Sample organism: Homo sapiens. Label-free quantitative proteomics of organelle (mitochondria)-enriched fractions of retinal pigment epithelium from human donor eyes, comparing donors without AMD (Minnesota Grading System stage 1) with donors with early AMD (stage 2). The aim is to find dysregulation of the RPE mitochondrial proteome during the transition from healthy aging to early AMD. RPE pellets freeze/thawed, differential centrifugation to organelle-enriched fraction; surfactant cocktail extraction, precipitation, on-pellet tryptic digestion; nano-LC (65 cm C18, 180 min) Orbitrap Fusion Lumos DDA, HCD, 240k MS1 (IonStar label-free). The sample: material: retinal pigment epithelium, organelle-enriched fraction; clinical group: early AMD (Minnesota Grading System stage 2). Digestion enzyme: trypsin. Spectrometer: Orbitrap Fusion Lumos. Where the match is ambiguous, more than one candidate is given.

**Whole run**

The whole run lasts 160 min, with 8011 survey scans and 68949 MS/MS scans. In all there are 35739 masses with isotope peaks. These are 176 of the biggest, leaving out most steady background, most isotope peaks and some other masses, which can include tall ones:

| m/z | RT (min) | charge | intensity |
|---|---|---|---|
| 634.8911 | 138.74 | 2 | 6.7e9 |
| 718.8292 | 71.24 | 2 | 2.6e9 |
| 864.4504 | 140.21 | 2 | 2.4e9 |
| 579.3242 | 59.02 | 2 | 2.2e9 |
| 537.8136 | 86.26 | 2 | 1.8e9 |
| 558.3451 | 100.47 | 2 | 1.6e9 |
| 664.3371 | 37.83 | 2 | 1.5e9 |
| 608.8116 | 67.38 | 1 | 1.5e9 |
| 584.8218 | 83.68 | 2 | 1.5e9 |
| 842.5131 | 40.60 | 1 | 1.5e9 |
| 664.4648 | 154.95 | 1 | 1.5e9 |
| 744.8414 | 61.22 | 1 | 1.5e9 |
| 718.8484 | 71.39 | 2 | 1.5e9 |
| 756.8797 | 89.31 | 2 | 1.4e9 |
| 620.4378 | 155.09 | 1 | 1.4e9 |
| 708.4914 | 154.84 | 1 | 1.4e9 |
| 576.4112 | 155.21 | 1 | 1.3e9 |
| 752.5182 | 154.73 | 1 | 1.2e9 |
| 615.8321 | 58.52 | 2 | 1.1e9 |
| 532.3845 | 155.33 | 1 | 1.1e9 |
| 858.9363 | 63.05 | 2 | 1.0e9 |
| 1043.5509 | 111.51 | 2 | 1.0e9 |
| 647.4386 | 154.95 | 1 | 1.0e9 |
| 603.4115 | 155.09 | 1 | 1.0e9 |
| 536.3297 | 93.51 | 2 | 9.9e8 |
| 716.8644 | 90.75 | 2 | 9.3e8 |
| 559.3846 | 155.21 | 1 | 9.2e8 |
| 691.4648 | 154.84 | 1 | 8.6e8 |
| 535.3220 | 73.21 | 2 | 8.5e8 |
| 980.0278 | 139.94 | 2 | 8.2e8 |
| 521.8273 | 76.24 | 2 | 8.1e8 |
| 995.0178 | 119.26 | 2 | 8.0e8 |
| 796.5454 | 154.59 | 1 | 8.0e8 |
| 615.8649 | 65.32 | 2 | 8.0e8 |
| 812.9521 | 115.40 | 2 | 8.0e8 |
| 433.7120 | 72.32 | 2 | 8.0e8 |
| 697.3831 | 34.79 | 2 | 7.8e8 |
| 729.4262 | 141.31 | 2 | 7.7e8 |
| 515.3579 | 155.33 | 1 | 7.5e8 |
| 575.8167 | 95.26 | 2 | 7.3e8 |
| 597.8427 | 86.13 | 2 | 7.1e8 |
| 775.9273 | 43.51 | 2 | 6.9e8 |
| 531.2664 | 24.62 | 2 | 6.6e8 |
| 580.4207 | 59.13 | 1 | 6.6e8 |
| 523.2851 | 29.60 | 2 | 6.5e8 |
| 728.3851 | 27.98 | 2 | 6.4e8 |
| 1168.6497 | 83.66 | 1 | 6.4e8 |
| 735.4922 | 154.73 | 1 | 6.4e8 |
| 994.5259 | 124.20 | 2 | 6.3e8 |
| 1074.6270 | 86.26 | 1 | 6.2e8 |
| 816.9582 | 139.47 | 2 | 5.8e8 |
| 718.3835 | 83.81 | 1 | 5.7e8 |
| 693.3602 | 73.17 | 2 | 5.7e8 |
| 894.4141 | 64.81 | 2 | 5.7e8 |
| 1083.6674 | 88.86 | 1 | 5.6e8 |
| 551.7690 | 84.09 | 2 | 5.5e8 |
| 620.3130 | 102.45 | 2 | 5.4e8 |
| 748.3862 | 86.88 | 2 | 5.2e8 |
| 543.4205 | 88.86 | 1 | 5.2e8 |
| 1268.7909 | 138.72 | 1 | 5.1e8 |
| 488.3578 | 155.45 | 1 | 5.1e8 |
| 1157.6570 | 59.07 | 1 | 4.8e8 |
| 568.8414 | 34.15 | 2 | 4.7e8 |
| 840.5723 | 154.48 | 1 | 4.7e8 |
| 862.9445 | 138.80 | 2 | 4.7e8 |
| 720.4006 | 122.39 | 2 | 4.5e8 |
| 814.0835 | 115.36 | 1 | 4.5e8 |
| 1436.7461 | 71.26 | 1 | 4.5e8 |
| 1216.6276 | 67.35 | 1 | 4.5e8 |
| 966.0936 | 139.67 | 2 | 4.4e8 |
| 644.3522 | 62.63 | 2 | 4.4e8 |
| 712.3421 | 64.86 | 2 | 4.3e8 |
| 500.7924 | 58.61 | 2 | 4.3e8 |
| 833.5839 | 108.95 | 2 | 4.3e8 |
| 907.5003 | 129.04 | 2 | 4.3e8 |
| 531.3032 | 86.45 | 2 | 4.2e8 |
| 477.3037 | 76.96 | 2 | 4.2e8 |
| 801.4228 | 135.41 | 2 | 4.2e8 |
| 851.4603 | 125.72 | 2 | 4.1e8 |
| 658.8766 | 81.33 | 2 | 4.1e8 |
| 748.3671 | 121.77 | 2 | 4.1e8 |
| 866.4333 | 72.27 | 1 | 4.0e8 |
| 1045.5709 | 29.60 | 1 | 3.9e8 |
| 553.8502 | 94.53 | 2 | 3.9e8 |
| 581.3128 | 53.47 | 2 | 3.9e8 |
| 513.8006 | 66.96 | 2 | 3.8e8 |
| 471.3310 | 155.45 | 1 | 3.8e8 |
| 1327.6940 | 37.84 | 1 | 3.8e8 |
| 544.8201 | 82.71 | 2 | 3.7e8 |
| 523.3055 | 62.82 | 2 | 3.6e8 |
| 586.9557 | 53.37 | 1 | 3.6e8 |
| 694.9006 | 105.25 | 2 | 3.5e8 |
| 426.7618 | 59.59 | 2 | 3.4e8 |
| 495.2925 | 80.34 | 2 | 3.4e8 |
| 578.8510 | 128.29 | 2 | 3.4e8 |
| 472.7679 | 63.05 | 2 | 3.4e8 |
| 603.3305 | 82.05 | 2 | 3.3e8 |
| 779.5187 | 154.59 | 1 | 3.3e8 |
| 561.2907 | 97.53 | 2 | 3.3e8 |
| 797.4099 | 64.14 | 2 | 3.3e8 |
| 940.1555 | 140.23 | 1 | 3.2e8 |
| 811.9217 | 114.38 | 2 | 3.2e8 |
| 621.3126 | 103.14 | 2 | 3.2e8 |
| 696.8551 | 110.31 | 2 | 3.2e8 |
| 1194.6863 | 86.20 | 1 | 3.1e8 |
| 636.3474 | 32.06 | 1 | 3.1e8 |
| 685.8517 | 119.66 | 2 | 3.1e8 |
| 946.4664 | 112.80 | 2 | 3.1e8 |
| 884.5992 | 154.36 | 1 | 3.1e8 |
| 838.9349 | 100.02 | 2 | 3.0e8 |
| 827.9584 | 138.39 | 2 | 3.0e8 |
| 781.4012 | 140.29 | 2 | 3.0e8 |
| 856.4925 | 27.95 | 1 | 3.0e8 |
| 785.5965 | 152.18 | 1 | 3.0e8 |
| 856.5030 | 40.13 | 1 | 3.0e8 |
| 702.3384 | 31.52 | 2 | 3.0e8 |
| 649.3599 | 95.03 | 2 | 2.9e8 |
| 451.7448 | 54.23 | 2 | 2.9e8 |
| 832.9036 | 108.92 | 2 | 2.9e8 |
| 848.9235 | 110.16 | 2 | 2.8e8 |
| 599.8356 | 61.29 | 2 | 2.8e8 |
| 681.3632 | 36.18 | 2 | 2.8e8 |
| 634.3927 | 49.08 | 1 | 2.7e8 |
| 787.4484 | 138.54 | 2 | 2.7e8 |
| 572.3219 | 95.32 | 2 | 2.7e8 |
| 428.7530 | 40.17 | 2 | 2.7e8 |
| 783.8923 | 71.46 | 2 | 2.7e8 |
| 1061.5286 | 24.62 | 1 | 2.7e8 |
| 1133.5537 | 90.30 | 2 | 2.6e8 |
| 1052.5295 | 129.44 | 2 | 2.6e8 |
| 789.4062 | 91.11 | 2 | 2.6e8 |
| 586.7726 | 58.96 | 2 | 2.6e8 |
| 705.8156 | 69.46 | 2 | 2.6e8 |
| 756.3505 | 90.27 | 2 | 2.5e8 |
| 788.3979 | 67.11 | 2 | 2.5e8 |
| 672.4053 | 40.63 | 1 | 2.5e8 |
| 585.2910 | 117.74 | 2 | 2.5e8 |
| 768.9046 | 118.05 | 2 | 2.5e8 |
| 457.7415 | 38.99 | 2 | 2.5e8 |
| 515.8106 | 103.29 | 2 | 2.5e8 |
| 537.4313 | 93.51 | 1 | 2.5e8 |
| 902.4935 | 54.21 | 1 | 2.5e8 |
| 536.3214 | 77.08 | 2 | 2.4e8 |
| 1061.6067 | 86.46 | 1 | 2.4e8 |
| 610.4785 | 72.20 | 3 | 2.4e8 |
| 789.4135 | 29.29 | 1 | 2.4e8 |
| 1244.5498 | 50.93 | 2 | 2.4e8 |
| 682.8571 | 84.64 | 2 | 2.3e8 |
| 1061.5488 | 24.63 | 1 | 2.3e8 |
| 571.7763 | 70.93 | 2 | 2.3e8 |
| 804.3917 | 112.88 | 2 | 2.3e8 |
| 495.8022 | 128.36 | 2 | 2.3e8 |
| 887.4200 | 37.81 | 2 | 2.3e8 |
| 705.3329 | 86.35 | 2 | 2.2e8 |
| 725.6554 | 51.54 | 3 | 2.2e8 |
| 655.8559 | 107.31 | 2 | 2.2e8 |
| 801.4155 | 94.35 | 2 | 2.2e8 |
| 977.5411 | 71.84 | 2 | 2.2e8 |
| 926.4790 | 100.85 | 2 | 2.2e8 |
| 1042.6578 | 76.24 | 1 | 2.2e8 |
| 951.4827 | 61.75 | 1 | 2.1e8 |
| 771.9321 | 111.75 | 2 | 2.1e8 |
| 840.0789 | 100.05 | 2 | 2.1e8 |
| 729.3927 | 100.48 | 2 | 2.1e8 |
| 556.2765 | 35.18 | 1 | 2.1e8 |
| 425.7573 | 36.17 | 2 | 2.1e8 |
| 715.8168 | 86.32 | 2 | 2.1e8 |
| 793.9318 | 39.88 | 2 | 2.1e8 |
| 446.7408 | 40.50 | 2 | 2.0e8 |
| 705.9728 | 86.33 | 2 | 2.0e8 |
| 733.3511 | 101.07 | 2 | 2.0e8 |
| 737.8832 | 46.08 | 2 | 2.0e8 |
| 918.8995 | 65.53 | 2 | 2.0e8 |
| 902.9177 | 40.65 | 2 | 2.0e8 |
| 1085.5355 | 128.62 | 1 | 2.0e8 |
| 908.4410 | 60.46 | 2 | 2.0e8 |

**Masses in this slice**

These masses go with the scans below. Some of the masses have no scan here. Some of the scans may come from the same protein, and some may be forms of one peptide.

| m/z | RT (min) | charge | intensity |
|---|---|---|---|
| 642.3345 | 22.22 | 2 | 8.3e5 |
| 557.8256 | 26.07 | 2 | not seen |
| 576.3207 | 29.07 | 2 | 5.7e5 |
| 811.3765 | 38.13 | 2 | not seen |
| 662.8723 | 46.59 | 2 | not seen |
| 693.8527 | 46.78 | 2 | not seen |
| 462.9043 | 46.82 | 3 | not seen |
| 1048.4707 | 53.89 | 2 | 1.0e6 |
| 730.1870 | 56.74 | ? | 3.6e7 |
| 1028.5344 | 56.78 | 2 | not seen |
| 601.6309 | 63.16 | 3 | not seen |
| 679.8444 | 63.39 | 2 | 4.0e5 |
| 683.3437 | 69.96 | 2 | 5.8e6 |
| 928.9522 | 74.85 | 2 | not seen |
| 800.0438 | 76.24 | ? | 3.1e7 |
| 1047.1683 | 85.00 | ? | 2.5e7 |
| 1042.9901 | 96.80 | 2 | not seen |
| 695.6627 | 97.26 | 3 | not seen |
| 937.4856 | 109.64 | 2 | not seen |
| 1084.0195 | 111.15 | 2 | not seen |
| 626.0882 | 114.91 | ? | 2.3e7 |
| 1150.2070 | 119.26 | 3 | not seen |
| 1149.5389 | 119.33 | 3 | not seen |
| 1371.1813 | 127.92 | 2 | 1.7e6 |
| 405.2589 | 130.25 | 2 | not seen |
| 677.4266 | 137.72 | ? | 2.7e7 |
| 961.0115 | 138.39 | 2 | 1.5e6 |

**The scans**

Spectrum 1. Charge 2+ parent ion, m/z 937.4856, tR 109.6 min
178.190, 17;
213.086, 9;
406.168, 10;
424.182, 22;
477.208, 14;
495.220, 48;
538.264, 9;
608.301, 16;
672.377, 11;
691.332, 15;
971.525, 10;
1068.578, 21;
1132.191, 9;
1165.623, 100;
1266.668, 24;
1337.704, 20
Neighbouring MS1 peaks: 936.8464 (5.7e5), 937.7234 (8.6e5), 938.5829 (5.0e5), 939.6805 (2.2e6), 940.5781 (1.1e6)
Leading candidate: none found

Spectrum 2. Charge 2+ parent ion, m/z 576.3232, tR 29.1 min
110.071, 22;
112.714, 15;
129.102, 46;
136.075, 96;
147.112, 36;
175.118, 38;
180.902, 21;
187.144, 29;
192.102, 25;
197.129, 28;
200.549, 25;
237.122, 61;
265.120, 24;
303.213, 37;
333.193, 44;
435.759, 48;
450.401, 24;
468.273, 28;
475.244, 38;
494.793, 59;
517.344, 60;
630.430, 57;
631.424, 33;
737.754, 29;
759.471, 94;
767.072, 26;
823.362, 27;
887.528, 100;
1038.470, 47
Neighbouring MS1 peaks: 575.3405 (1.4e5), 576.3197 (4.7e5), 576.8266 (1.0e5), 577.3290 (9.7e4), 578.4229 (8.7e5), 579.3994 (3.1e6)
Leading candidate: YTQELTLKR
Conf.: secure
Other possibilities: -
Ion assignments: y1 at 175.118 | y2 at 303.213 | y4 at 517.344 | y5 at 630.430 | y6 at 759.471 | y7 at 887.528 | y8 2+ at 494.793 | b2 at 265.120 | y7-NH3 2+ at 435.759 | a2 at 237.122 | Imm-Y at 136.075

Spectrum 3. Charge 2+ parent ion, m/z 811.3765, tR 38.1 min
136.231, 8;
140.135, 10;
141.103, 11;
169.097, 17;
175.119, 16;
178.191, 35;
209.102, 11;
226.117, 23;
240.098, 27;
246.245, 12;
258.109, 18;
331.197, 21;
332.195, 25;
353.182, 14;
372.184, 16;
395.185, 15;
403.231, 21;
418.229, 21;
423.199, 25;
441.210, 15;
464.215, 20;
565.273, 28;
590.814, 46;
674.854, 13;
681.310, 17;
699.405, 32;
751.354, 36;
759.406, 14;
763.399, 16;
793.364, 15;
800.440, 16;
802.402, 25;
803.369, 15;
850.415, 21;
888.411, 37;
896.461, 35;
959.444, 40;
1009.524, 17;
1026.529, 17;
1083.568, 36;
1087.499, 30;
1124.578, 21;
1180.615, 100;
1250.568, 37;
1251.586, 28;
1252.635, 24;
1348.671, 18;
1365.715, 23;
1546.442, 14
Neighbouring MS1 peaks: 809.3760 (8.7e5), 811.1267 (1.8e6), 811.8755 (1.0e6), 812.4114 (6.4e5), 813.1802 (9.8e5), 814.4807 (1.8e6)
Leading candidate: DKQYQAHWAFGDR
Conf.: secure
Other possibilities: -
Ion assignments: y1 at 175.119 | y5 at 565.273 | y6 at 751.354 | y7 at 888.411 | y8 at 959.444 | y9 at 1087.499 | y10 at 1250.568 | b3 at 372.184 | y11-NH3 2+ at 681.310 | b2-H2O at 226.117 | int. AHW at 395.185
Probably mixed in: AGGSPAPGPETPAISPSK (2+), giving y3 at 331.197 | y4 at 418.229 | b6 at 441.210 | y7 at 699.405 | y11 at 1083.568 | y12 at 1180.615

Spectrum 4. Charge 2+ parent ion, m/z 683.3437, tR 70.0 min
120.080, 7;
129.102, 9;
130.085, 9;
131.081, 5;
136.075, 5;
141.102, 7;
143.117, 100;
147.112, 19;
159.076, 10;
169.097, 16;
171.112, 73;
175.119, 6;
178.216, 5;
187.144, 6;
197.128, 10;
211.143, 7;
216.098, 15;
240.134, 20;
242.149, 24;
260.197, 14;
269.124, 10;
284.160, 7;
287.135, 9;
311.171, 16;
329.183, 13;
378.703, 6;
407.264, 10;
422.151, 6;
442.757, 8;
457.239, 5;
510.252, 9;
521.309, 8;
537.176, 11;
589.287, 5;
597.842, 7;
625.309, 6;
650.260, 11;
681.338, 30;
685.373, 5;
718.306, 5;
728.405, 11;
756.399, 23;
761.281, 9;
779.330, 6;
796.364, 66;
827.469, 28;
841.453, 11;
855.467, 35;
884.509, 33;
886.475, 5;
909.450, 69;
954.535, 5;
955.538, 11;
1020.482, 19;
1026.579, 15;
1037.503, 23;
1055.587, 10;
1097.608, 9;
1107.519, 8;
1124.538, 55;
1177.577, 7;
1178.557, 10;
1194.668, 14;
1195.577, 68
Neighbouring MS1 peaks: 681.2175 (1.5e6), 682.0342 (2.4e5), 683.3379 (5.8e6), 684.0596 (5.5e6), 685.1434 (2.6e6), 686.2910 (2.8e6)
Leading candidate: AVASQLDC[Carbamidomethyl]NFLK
Conf.: secure
Other possibilities: -
Ion assignments: y1 at 147.112 | y2 at 260.197 | y3 at 407.264 | y4 at 521.309 | y5 at 681.338 | y6 at 796.364 | y7 at 909.450 | y8 at 1037.503 | y9 at 1124.538 | y10 at 1195.577 | b2 at 171.112 | b3 at 242.149 | b4 at 329.183 | b5 at 457.239 | y1-H2O at 129.102 | y1-NH3 at 130.085 | y6-NH3 at 779.330 | y8-NH3 at 1020.482 | y8-H2O 2+ at 510.252 | y9-NH3 at 1107.519 | y10-NH3 at 1178.557 | y10-H2O 2+ at 589.287 | b4-H2O at 311.171 | a2 at 143.117 | int. AS-CO at 131.081 | int. AS at 159.076 | int. SQ at 216.098 | int. ASQ-H2O at 269.124 | int. ASQ at 287.135 | int. C[Carbamidomethyl]NF at 422.151 | int. DC[Carbamidomethyl]NF at 537.176 | Imm-F at 120.080
Probably mixed in: KREEAAAVPAAAPDDLALLK (3+), giving b7 at 756.399 | b8 at 855.467 | y8 at 884.509 | y9 at 955.538 | y10 at 1026.579 | y12 at 1194.668

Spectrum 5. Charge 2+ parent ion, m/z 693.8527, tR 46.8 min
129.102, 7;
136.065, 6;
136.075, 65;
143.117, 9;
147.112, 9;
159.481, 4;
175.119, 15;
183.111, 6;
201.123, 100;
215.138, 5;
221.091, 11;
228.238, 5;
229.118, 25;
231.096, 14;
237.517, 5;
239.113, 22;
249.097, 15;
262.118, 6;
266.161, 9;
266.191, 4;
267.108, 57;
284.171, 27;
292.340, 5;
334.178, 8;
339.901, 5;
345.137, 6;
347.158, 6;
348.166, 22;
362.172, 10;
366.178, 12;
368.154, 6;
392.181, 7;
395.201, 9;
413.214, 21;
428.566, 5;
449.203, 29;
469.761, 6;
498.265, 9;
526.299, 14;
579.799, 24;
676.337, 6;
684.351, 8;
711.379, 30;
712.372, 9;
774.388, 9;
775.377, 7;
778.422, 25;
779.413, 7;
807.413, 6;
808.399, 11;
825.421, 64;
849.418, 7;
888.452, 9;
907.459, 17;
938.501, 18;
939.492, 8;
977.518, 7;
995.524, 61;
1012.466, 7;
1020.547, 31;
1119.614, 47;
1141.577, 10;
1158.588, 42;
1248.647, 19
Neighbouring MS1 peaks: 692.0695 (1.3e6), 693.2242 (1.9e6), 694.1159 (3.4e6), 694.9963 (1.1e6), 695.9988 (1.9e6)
Leading candidate: DIYGLNGQIEHK
Conf.: secure
Other possibilities: -
Ion assignments: y1 at 147.112 | y2 at 284.171 | y3 at 413.214 | y4 at 526.299 | y6 at 711.379 | y7 at 825.421 | y8 at 938.501 | y9 at 995.524 | y9 2+ at 498.265 | y10 at 1158.588 | y10 2+ at 579.799 | b2 at 229.118 | b3 at 392.181 | b4 at 449.203 | y1-H2O at 129.102 | y2-H2O at 266.161 | y3-H2O at 395.201 | y7-H2O at 807.413 | y7-NH3 at 808.399 | y9-H2O at 977.518 | a2 at 201.123 | int. YG at 221.091 | int. IYG at 334.178 | Imm-Y at 136.075
Probably mixed in: HEVLEGNVGYLR (2+), giving y1 at 175.119 | b2 at 267.108 | b3 at 366.178 | y7 at 778.422 | y8 at 907.459 | y9 at 1020.547 | y10 at 1119.614

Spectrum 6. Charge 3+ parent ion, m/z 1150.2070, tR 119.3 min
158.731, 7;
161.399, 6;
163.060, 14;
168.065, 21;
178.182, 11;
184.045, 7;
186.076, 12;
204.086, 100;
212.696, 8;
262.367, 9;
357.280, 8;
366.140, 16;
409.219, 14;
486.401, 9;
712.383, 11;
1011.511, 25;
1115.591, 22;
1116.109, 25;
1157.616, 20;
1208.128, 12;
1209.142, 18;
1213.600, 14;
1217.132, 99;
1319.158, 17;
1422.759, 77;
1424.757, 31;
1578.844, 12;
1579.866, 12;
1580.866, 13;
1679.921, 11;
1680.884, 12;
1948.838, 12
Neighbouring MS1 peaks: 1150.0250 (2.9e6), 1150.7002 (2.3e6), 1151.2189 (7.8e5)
Leading candidate: LN[Glycan:HexNAc2Hex5]VSHTGVPLGEEYILVFSR as its M+2 isotope
Conf.: probable
Other possibilities: -
Ion assignments: y3 at 409.219 | y12 at 1422.759 | y14 at 1578.844 | y15 at 1679.921 | oxonium HexNAc-2H2O at 168.065 | oxonium HexNAc-H2O at 186.076 | oxonium HexNAc at 204.086 | oxonium HexHexNAc at 366.140 | Y0 2+ at 1115.591 | Y1 2+ at 1217.132

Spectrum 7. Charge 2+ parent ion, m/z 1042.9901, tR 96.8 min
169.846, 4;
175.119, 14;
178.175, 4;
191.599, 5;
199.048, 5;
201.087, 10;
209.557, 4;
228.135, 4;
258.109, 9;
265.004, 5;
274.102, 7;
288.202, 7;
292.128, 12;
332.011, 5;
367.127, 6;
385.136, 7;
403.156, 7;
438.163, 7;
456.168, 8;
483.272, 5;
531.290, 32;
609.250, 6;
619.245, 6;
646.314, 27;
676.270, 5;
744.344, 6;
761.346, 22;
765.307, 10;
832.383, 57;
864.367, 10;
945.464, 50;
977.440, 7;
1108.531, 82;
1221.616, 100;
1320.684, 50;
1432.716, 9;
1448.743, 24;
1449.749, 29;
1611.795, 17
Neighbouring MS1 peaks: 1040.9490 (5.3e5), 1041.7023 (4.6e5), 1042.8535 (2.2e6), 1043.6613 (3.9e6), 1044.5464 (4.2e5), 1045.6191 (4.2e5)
Leading candidate: AEGSEYQVLYIADDNEIR
Conf.: secure
Other possibilities: -
Ion assignments: y1 at 175.119 | y2 at 288.202 | y4 at 531.290 | y5 at 646.314 | y6 at 761.346 | y7 at 832.383 | y8 at 945.464 | y9 at 1108.531 | y10 at 1221.616 | y11 at 1320.684 | y12 at 1448.743 | y13 at 1611.795 | b2 at 201.087 | b3 at 258.109 | b7 at 765.307 | b8 at 864.367 | b9 at 977.440 | b5-H2O at 456.168 | b6-H2O at 619.245 | int. QV at 228.135 | int. EGS at 274.102 | int. YQ at 292.128 | y12 M+1 at 1449.749

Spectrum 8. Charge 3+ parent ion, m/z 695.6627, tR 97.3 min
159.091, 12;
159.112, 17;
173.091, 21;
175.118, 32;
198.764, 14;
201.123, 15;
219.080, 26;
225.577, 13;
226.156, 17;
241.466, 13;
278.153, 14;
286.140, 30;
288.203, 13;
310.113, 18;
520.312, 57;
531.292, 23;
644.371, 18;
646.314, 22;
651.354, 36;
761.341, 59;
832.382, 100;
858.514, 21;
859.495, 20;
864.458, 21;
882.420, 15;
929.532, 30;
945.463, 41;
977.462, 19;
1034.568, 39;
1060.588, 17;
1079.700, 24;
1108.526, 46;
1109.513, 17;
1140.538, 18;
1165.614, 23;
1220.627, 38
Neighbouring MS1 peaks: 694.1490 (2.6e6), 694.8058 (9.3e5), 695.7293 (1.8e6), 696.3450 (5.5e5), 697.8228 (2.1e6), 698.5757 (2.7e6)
The same neutral mass as scan 7, at another charge and at about the same time. Recurring here: that scan's y1, y2, y4, y5, y6, y7, y8 and y9.
Leading candidate: AEGSEYQVLYIADDNEIR
Conf.: probable
Other possibilities: -
Ion assignments: y1 at 175.118 | y2 at 288.203 | y4 at 531.292 | y5 at 646.314 | y6 at 761.341 | y7 at 832.382 | y8 at 945.463 | y9 at 1108.526 | b9 at 977.462 | b10 at 1140.538 | a2 at 173.091

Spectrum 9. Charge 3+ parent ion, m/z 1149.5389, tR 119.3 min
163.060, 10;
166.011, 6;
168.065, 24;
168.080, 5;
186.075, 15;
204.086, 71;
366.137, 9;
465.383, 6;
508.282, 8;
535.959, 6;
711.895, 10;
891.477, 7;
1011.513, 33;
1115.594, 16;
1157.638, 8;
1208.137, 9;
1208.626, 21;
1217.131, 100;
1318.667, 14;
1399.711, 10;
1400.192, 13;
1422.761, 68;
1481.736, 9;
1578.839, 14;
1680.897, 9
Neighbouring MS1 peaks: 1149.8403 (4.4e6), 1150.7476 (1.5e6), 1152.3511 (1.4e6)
Leading candidate: no confident match

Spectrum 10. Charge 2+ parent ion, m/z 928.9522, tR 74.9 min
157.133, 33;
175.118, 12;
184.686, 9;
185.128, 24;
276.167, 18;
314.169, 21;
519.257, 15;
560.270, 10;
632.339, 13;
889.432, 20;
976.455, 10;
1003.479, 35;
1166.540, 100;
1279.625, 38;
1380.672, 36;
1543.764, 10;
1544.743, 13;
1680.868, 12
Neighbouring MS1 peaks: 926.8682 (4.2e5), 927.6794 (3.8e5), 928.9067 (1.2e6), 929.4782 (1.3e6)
Leading candidate: ALEYTIYNQELNETR
Conf.: secure
Other possibilities: -
Ion assignments: y1 at 175.118 | y2 at 276.167 | y4 at 519.257 | y5 at 632.339 | y7 at 889.432 | y8 at 1003.479 | y9 at 1166.540 | y10 at 1279.625 | y11 at 1380.672 | b2 at 185.128 | b3 at 314.169 | b5-H2O at 560.270 | a2 at 157.133

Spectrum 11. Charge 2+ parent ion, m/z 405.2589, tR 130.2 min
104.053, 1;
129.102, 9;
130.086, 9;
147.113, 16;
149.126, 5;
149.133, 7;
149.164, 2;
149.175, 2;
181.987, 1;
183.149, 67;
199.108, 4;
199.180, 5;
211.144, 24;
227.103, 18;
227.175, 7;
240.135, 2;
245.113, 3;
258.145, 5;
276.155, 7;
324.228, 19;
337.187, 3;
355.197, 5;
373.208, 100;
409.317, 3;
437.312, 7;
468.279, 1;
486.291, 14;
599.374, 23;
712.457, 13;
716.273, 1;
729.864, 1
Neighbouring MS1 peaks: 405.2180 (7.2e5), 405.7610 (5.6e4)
Leading candidate: PILLPEK
Conf.: secure
Other possibilities: -
Ion assignments: y1 at 147.113 | y2 at 276.155 | y3 at 373.208 | y4 at 486.291 | y5 at 599.374 | y6 at 712.457 | b2 at 211.144 | b3 at 324.228 | b4 at 437.312 | y1-H2O at 129.102 | y1-NH3 at 130.086 | y2-H2O at 258.145 | y3-H2O at 355.197 | y4-H2O at 468.279 | a2 at 183.149 | a4 at 409.317 | int. PE-CO at 199.108 | int. IL-CO at 199.180 | int. PE at 227.103 | int. IL at 227.175

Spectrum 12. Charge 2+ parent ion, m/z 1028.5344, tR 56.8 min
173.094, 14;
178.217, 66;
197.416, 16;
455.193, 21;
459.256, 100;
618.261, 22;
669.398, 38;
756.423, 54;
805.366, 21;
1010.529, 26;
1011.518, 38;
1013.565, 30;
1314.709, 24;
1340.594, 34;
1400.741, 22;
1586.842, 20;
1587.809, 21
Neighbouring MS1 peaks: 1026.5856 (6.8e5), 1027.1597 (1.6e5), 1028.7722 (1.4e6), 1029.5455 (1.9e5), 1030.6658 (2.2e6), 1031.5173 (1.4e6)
Leading candidate: TPN[Deamidated]RSVSSNVASVSPIPAGSK
Conf.: probable
Other possibilities: -
Ion assignments: y5 at 459.256 | y7 at 669.398 | y8 at 756.423 | y11 at 1013.565 | y15 at 1400.741 | y17 at 1586.842

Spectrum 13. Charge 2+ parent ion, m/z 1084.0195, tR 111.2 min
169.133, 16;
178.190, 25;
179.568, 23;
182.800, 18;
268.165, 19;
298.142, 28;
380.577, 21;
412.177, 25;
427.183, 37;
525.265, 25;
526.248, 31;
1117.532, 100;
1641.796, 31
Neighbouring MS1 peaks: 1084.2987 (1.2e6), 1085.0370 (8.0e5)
Leading candidate: VPAEEPANELPMNEIEAWK
Conf.: uncertain
Other possibilities: -
Ion assignments: y9 at 1117.532 | y14 at 1641.796 | b3 at 268.165 | b5 at 526.248 | a2 at 169.133 | int. PAE at 298.142 | int. PAEE at 427.183 | int. PANEL at 525.265

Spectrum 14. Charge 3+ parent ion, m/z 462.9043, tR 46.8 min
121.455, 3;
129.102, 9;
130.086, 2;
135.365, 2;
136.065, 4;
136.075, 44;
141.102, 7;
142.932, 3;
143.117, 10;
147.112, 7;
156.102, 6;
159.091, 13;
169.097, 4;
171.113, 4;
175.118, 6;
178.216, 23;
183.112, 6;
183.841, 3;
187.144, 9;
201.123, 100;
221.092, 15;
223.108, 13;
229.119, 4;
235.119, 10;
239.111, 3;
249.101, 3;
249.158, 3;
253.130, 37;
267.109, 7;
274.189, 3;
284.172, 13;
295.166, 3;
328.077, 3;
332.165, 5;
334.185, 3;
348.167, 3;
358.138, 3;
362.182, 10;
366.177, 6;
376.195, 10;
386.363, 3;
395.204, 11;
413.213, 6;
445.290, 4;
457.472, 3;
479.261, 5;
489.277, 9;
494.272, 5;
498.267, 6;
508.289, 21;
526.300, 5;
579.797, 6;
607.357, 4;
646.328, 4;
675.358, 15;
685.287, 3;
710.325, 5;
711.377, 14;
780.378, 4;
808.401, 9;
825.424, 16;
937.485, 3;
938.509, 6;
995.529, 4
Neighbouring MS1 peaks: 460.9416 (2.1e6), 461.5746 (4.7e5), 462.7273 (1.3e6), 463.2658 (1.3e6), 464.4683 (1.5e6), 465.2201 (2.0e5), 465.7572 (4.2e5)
Same neutral mass as scan 5, at another charge and at about the same time. Shared peaks include scan 5's y3, y4, y6, y7, y8, y9, y9 2+ and y10 2+.
Leading candidate: DIYGLNGQIEHK
Conf.: secure
Other possibilities: -
Ion assignments: y1 at 147.112 | y2 at 284.172 | y3 at 413.213 | y4 at 526.300 | y6 at 711.377 | y7 at 825.424 | y8 at 938.509 | y9 at 995.529 | y9 2+ at 498.267 | y10 2+ at 579.797 | b2 at 229.119 | y1-H2O at 129.102 | y1-NH3 at 130.086 | y3-H2O at 395.204 | y4-H2O at 508.289 | y7-NH3 at 808.401 | a2 at 201.123 | int. GL-CO at 143.117 | int. GL at 171.113 | int. YG at 221.092 | int. EH-H2O at 249.101 | int. EH at 267.109 | Imm-Y at 136.075

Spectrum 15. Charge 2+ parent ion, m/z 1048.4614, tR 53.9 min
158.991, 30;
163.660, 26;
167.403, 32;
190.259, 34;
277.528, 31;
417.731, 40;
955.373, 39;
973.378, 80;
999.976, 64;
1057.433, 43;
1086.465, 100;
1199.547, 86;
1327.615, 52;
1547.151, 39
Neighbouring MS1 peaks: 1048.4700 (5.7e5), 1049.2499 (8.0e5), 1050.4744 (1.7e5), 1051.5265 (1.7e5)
Leading candidate: unassigned

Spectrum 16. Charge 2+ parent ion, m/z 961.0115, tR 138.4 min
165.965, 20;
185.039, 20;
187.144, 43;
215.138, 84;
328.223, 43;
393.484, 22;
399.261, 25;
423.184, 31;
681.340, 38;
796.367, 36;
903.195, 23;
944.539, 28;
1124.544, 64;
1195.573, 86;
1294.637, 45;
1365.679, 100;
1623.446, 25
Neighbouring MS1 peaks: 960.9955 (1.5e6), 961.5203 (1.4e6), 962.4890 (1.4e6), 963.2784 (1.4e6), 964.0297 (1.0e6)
Leading candidate: TLLARAVASQLDC[Carbamidomethyl]NFLK as its M+1 isotope
Conf.: favoured
Other possibilities: TLLARAVASQ[Deamidated]LDC[Carbamidomethyl]NFLK (outside chance)
Ion assignments (first sequence): y5 at 681.340 | y6 at 796.367 | y9 at 1124.544 | y10 at 1195.573 | y11 at 1294.637 | y12 at 1365.679 | b2 at 215.138 | b3 at 328.223 | b4 at 399.261 | a2 at 187.144

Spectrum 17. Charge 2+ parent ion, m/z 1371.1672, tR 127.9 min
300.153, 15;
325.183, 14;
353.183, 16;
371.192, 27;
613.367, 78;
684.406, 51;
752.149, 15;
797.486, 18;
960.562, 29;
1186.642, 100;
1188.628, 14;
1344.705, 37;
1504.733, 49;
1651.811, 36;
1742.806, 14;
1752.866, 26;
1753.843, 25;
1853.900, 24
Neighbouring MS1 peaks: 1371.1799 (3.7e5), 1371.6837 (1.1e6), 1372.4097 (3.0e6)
Leading candidate: EGIAISDTTTTFC[Carbamidomethyl]GTPEYLAPEVIR
Conf.: secure
Other possibilities: -
Ion assignments: y5 at 613.367 | y6 at 684.406 | y7 at 797.486 | y8 at 960.562 | y10 at 1186.642 | y12 at 1344.705 | y13 at 1504.733 | y14 at 1651.811 | y15 at 1752.866 | y16 at 1853.900 | b3 at 300.153 | b4 at 371.192 | b4-H2O at 353.183

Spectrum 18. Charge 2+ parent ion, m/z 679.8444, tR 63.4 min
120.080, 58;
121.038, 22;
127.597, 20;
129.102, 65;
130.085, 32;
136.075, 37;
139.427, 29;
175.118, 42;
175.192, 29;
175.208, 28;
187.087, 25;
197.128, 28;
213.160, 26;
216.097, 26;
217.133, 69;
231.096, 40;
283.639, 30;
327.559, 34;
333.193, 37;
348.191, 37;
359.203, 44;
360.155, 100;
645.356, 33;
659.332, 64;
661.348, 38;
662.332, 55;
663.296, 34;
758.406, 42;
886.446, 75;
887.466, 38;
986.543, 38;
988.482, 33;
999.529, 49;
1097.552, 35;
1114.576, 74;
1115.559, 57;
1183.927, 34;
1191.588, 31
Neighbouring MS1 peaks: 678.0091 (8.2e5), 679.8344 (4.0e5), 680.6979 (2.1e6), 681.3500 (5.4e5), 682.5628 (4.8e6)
Leading candidate: PFDLQVYHPSR
Conf.: secure
Other possibilities: -
Ion assignments: y1 at 175.118 | y3 at 359.203 | y5 at 659.332 | y6 at 758.406 | y7 at 886.446 | y8 at 999.529 | y9 at 1114.576 | b3 at 360.155 | b9 at 1097.552 | a2 at 217.133 | Imm-F at 120.080 | Imm-Y at 136.075

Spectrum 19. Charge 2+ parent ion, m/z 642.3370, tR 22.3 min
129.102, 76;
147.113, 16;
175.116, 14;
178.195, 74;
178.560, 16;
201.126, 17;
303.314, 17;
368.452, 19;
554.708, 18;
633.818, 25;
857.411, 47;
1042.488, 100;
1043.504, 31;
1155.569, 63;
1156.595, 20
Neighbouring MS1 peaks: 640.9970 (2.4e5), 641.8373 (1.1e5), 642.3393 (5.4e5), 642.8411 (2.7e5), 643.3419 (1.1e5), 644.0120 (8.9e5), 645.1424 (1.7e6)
Leading candidate: KLGQSESQGPPR
Conf.: probable
Other possibilities: -
Ion assignments: y1 at 175.116 | y8 at 857.411 | y10 at 1042.488 | y11 at 1155.569 | parent-NH3 2+ at 633.818

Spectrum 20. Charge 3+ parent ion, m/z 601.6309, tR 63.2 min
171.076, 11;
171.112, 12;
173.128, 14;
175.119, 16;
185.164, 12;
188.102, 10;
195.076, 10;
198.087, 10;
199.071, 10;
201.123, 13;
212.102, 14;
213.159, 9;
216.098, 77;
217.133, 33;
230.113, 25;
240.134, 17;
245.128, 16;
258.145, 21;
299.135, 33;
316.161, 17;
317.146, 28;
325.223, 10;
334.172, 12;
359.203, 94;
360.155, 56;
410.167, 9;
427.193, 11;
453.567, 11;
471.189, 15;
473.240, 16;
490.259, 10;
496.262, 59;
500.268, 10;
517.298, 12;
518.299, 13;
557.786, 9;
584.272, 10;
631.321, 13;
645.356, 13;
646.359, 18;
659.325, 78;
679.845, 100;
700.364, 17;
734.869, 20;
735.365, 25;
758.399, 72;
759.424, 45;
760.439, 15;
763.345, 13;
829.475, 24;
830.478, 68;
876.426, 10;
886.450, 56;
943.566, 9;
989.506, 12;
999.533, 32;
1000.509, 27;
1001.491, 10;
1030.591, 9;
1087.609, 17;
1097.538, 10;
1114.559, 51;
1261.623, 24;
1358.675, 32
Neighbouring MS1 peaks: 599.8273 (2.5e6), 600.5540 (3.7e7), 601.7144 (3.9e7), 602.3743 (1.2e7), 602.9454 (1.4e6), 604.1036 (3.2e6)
Against scan 18, the neutral mass is about 444.20 Da heavier. The peaks in common include scan 18's y1, y3, y5, y6, y7, y8 and y9.
Leading candidate: TNTQPFDLQVYHPSR
Conf.: secure
Other possibilities: -
Ion assignments: y1 at 175.119 | y3 at 359.203 | y4 at 496.262 | y5 at 659.325 | y6 at 758.399 | y7 at 886.450 | y8 at 999.533 | y8 2+ at 500.268 | y9 at 1114.559 | y9 2+ at 557.786 | y10 at 1261.623 | y10 2+ at 631.321 | y11 at 1358.675 | y11 2+ at 679.845 | b2 at 216.098 | b3 at 317.146 | y2-NH3 at 245.128 | y9-NH3 at 1097.538 | y12-H2O 2+ at 734.869 | y12-NH3 2+ at 735.365 | b2-H2O at 198.087 | b2-NH3 at 199.071 | b3-H2O at 299.135 | b4-H2O at 427.193 | a2 at 188.102 | int. TQ-H2O at 212.102 | int. TQ at 230.113 | int. PFD at 360.155 | int. PFDL at 473.240 | int. PFDLQV at 700.364

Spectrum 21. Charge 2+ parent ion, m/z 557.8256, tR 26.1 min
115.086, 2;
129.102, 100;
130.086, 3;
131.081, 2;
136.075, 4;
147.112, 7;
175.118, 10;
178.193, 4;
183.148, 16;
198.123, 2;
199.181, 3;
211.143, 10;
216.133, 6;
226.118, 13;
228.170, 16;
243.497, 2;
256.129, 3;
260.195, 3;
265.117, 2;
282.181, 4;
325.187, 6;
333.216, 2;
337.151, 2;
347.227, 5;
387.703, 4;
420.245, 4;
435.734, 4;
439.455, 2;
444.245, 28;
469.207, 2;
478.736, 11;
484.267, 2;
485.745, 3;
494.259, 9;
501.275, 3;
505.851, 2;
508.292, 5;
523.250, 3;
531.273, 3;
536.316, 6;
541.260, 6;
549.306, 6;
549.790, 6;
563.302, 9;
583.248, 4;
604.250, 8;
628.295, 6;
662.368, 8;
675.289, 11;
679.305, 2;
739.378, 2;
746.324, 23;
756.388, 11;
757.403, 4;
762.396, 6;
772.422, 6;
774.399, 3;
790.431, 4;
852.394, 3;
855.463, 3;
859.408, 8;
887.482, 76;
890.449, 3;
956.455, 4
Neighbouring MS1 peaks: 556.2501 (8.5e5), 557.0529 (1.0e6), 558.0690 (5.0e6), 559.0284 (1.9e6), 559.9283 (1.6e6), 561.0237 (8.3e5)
Leading candidate: VKPQVSESKL
Conf.: secure
Other possibilities: -
Ion assignments: y2 at 260.195 | y3 at 347.227 | y5 at 563.302 | y6 at 662.368 | y7 at 790.431 | y8 at 887.482 | y8 2+ at 444.245 | y9 2+ at 508.292 | b2 at 228.170 | b8 at 855.463 | y7-H2O at 772.422 | y8-NH3 2+ at 435.734 | b2-NH3 at 211.143 | parent-NH3 2+ at 549.306 | int. PQV at 325.187 | int. PQVSE at 541.260 | int. PQVSES at 628.295
Probably mixed in: SAPLAAGC[Carbamidomethyl]PDR (2+), giving y1 at 175.118 | b3 at 256.129 | y5 at 604.250 | y6 at 675.289 | y7 at 746.324 | y8 at 859.408 | y9 at 956.455

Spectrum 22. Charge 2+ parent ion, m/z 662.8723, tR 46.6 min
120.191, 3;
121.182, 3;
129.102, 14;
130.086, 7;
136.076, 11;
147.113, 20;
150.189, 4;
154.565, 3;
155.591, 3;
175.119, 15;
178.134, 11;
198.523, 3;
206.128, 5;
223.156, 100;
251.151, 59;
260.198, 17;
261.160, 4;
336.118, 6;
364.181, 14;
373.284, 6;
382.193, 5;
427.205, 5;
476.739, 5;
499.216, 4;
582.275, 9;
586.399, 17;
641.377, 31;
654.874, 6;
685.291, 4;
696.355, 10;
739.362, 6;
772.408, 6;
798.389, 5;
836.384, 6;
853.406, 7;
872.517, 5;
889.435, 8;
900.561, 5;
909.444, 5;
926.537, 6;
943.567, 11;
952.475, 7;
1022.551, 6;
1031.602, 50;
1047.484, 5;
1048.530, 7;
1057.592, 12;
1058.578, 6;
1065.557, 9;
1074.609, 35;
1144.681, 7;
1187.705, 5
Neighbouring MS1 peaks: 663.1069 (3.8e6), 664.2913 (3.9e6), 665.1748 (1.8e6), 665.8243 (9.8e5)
Leading candidate: HIMAER[Deamidated]NVLLK
Conf.: probable
Other possibilities: HIMAERN[Deamidated]VLLK (outside chance)
Ion assignments (first sequence): y1 at 147.113 | y2 at 260.198 | y3 at 373.284 | y5 at 586.399 | y7 at 872.517 | y8 at 943.567 | y9 at 1074.609 | y10 at 1187.705 | b2 at 251.151 | b3 at 382.193 | b5 at 582.275 | b6 at 739.362 | b7 at 853.406 | b7 2+ at 427.205 | b8 at 952.475 | b8 2+ at 476.739 | b9 at 1065.557 | y1-H2O at 129.102 | y1-NH3 at 130.086 | y8-NH3 at 926.537 | y9-NH3 at 1057.592 | b3-H2O at 364.181 | b7-NH3 at 836.384 | b9-NH3 at 1048.530 | a2 at 223.156

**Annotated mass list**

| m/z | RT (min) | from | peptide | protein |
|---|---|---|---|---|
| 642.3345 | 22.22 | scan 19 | KLGQSESQGPPR | PSMD9 |
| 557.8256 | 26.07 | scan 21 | VKPQVSESKL | ACOT8 |
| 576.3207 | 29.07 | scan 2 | YTQELTLKR | ITGA6 |
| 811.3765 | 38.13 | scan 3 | DKQYQAHWAFGDR | PRODH |
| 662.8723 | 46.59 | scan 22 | HIMAER[Deamidated]NVLLK (site uncertain) | SGK3 |
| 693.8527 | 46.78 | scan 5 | DIYGLNGQIEHK | LDAH |
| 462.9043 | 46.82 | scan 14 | DIYGLNGQIEHK | LDAH |
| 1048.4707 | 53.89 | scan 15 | unknown | - |
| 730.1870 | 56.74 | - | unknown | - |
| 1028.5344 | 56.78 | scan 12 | TPN[Deamidated]RSVSSNVASVSPIPAGSK | DYNC1LI1 |
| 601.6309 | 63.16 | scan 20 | TNTQPFDLQVYHPSR | LRP1 |
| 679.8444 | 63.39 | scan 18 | PFDLQVYHPSR | LRP1 |
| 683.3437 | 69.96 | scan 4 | AVASQLDC[Carbamidomethyl]NFLK | PSMC6 |
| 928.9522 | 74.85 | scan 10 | ALEYTIYNQELNETR | SMC3 |
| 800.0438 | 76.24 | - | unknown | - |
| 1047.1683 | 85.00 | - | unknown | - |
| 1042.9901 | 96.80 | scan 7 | AEGSEYQVLYIADDNEIR | LRP1 |
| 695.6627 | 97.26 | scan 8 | AEGSEYQVLYIADDNEIR | LRP1 |
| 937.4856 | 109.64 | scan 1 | unknown | - |
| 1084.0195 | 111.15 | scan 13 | VPAEEPANELPMNEIEAWK (uncertain) | PLD3, if the peptide is right |
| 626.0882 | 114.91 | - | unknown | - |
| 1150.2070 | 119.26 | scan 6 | LN[Glycan:HexNAc2Hex5]VSHTGVPLGEEYILVFSR as its M+2 isotope | POMGNT2 |
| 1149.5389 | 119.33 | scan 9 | unknown | - |
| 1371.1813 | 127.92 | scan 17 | EGIAISDTTTTFC[Carbamidomethyl]GTPEYLAPEVIR | SGK3 |
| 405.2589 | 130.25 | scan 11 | PILLPEK | MPDU1 |
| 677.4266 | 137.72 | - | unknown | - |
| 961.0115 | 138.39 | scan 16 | TLLARAVASQLDC[Carbamidomethyl]NFLK as its M+1 isotope (uncertain) | PSMC6 |

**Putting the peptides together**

- Scans 4 and 16: 2 peptides of 26S proteasome regulatory subunit 10B (PSMC6, P62333). These scans cover residues 181-197 of its 389 residues.
- Scans 7, 8, 18 and 20: 3 peptides of Prolow-density lipoprotein receptor-related protein 1 (LRP1, Q07954). These scans cover residues 1518-1532 and 3862-3879 of its 4544 residues.
- Scans 17 and 22: 2 peptides of Serine/threonine-protein kinase Sgk3 (SGK3, Q96BR1). These scans cover residues 206-216 and 310-334 of its 496 residues.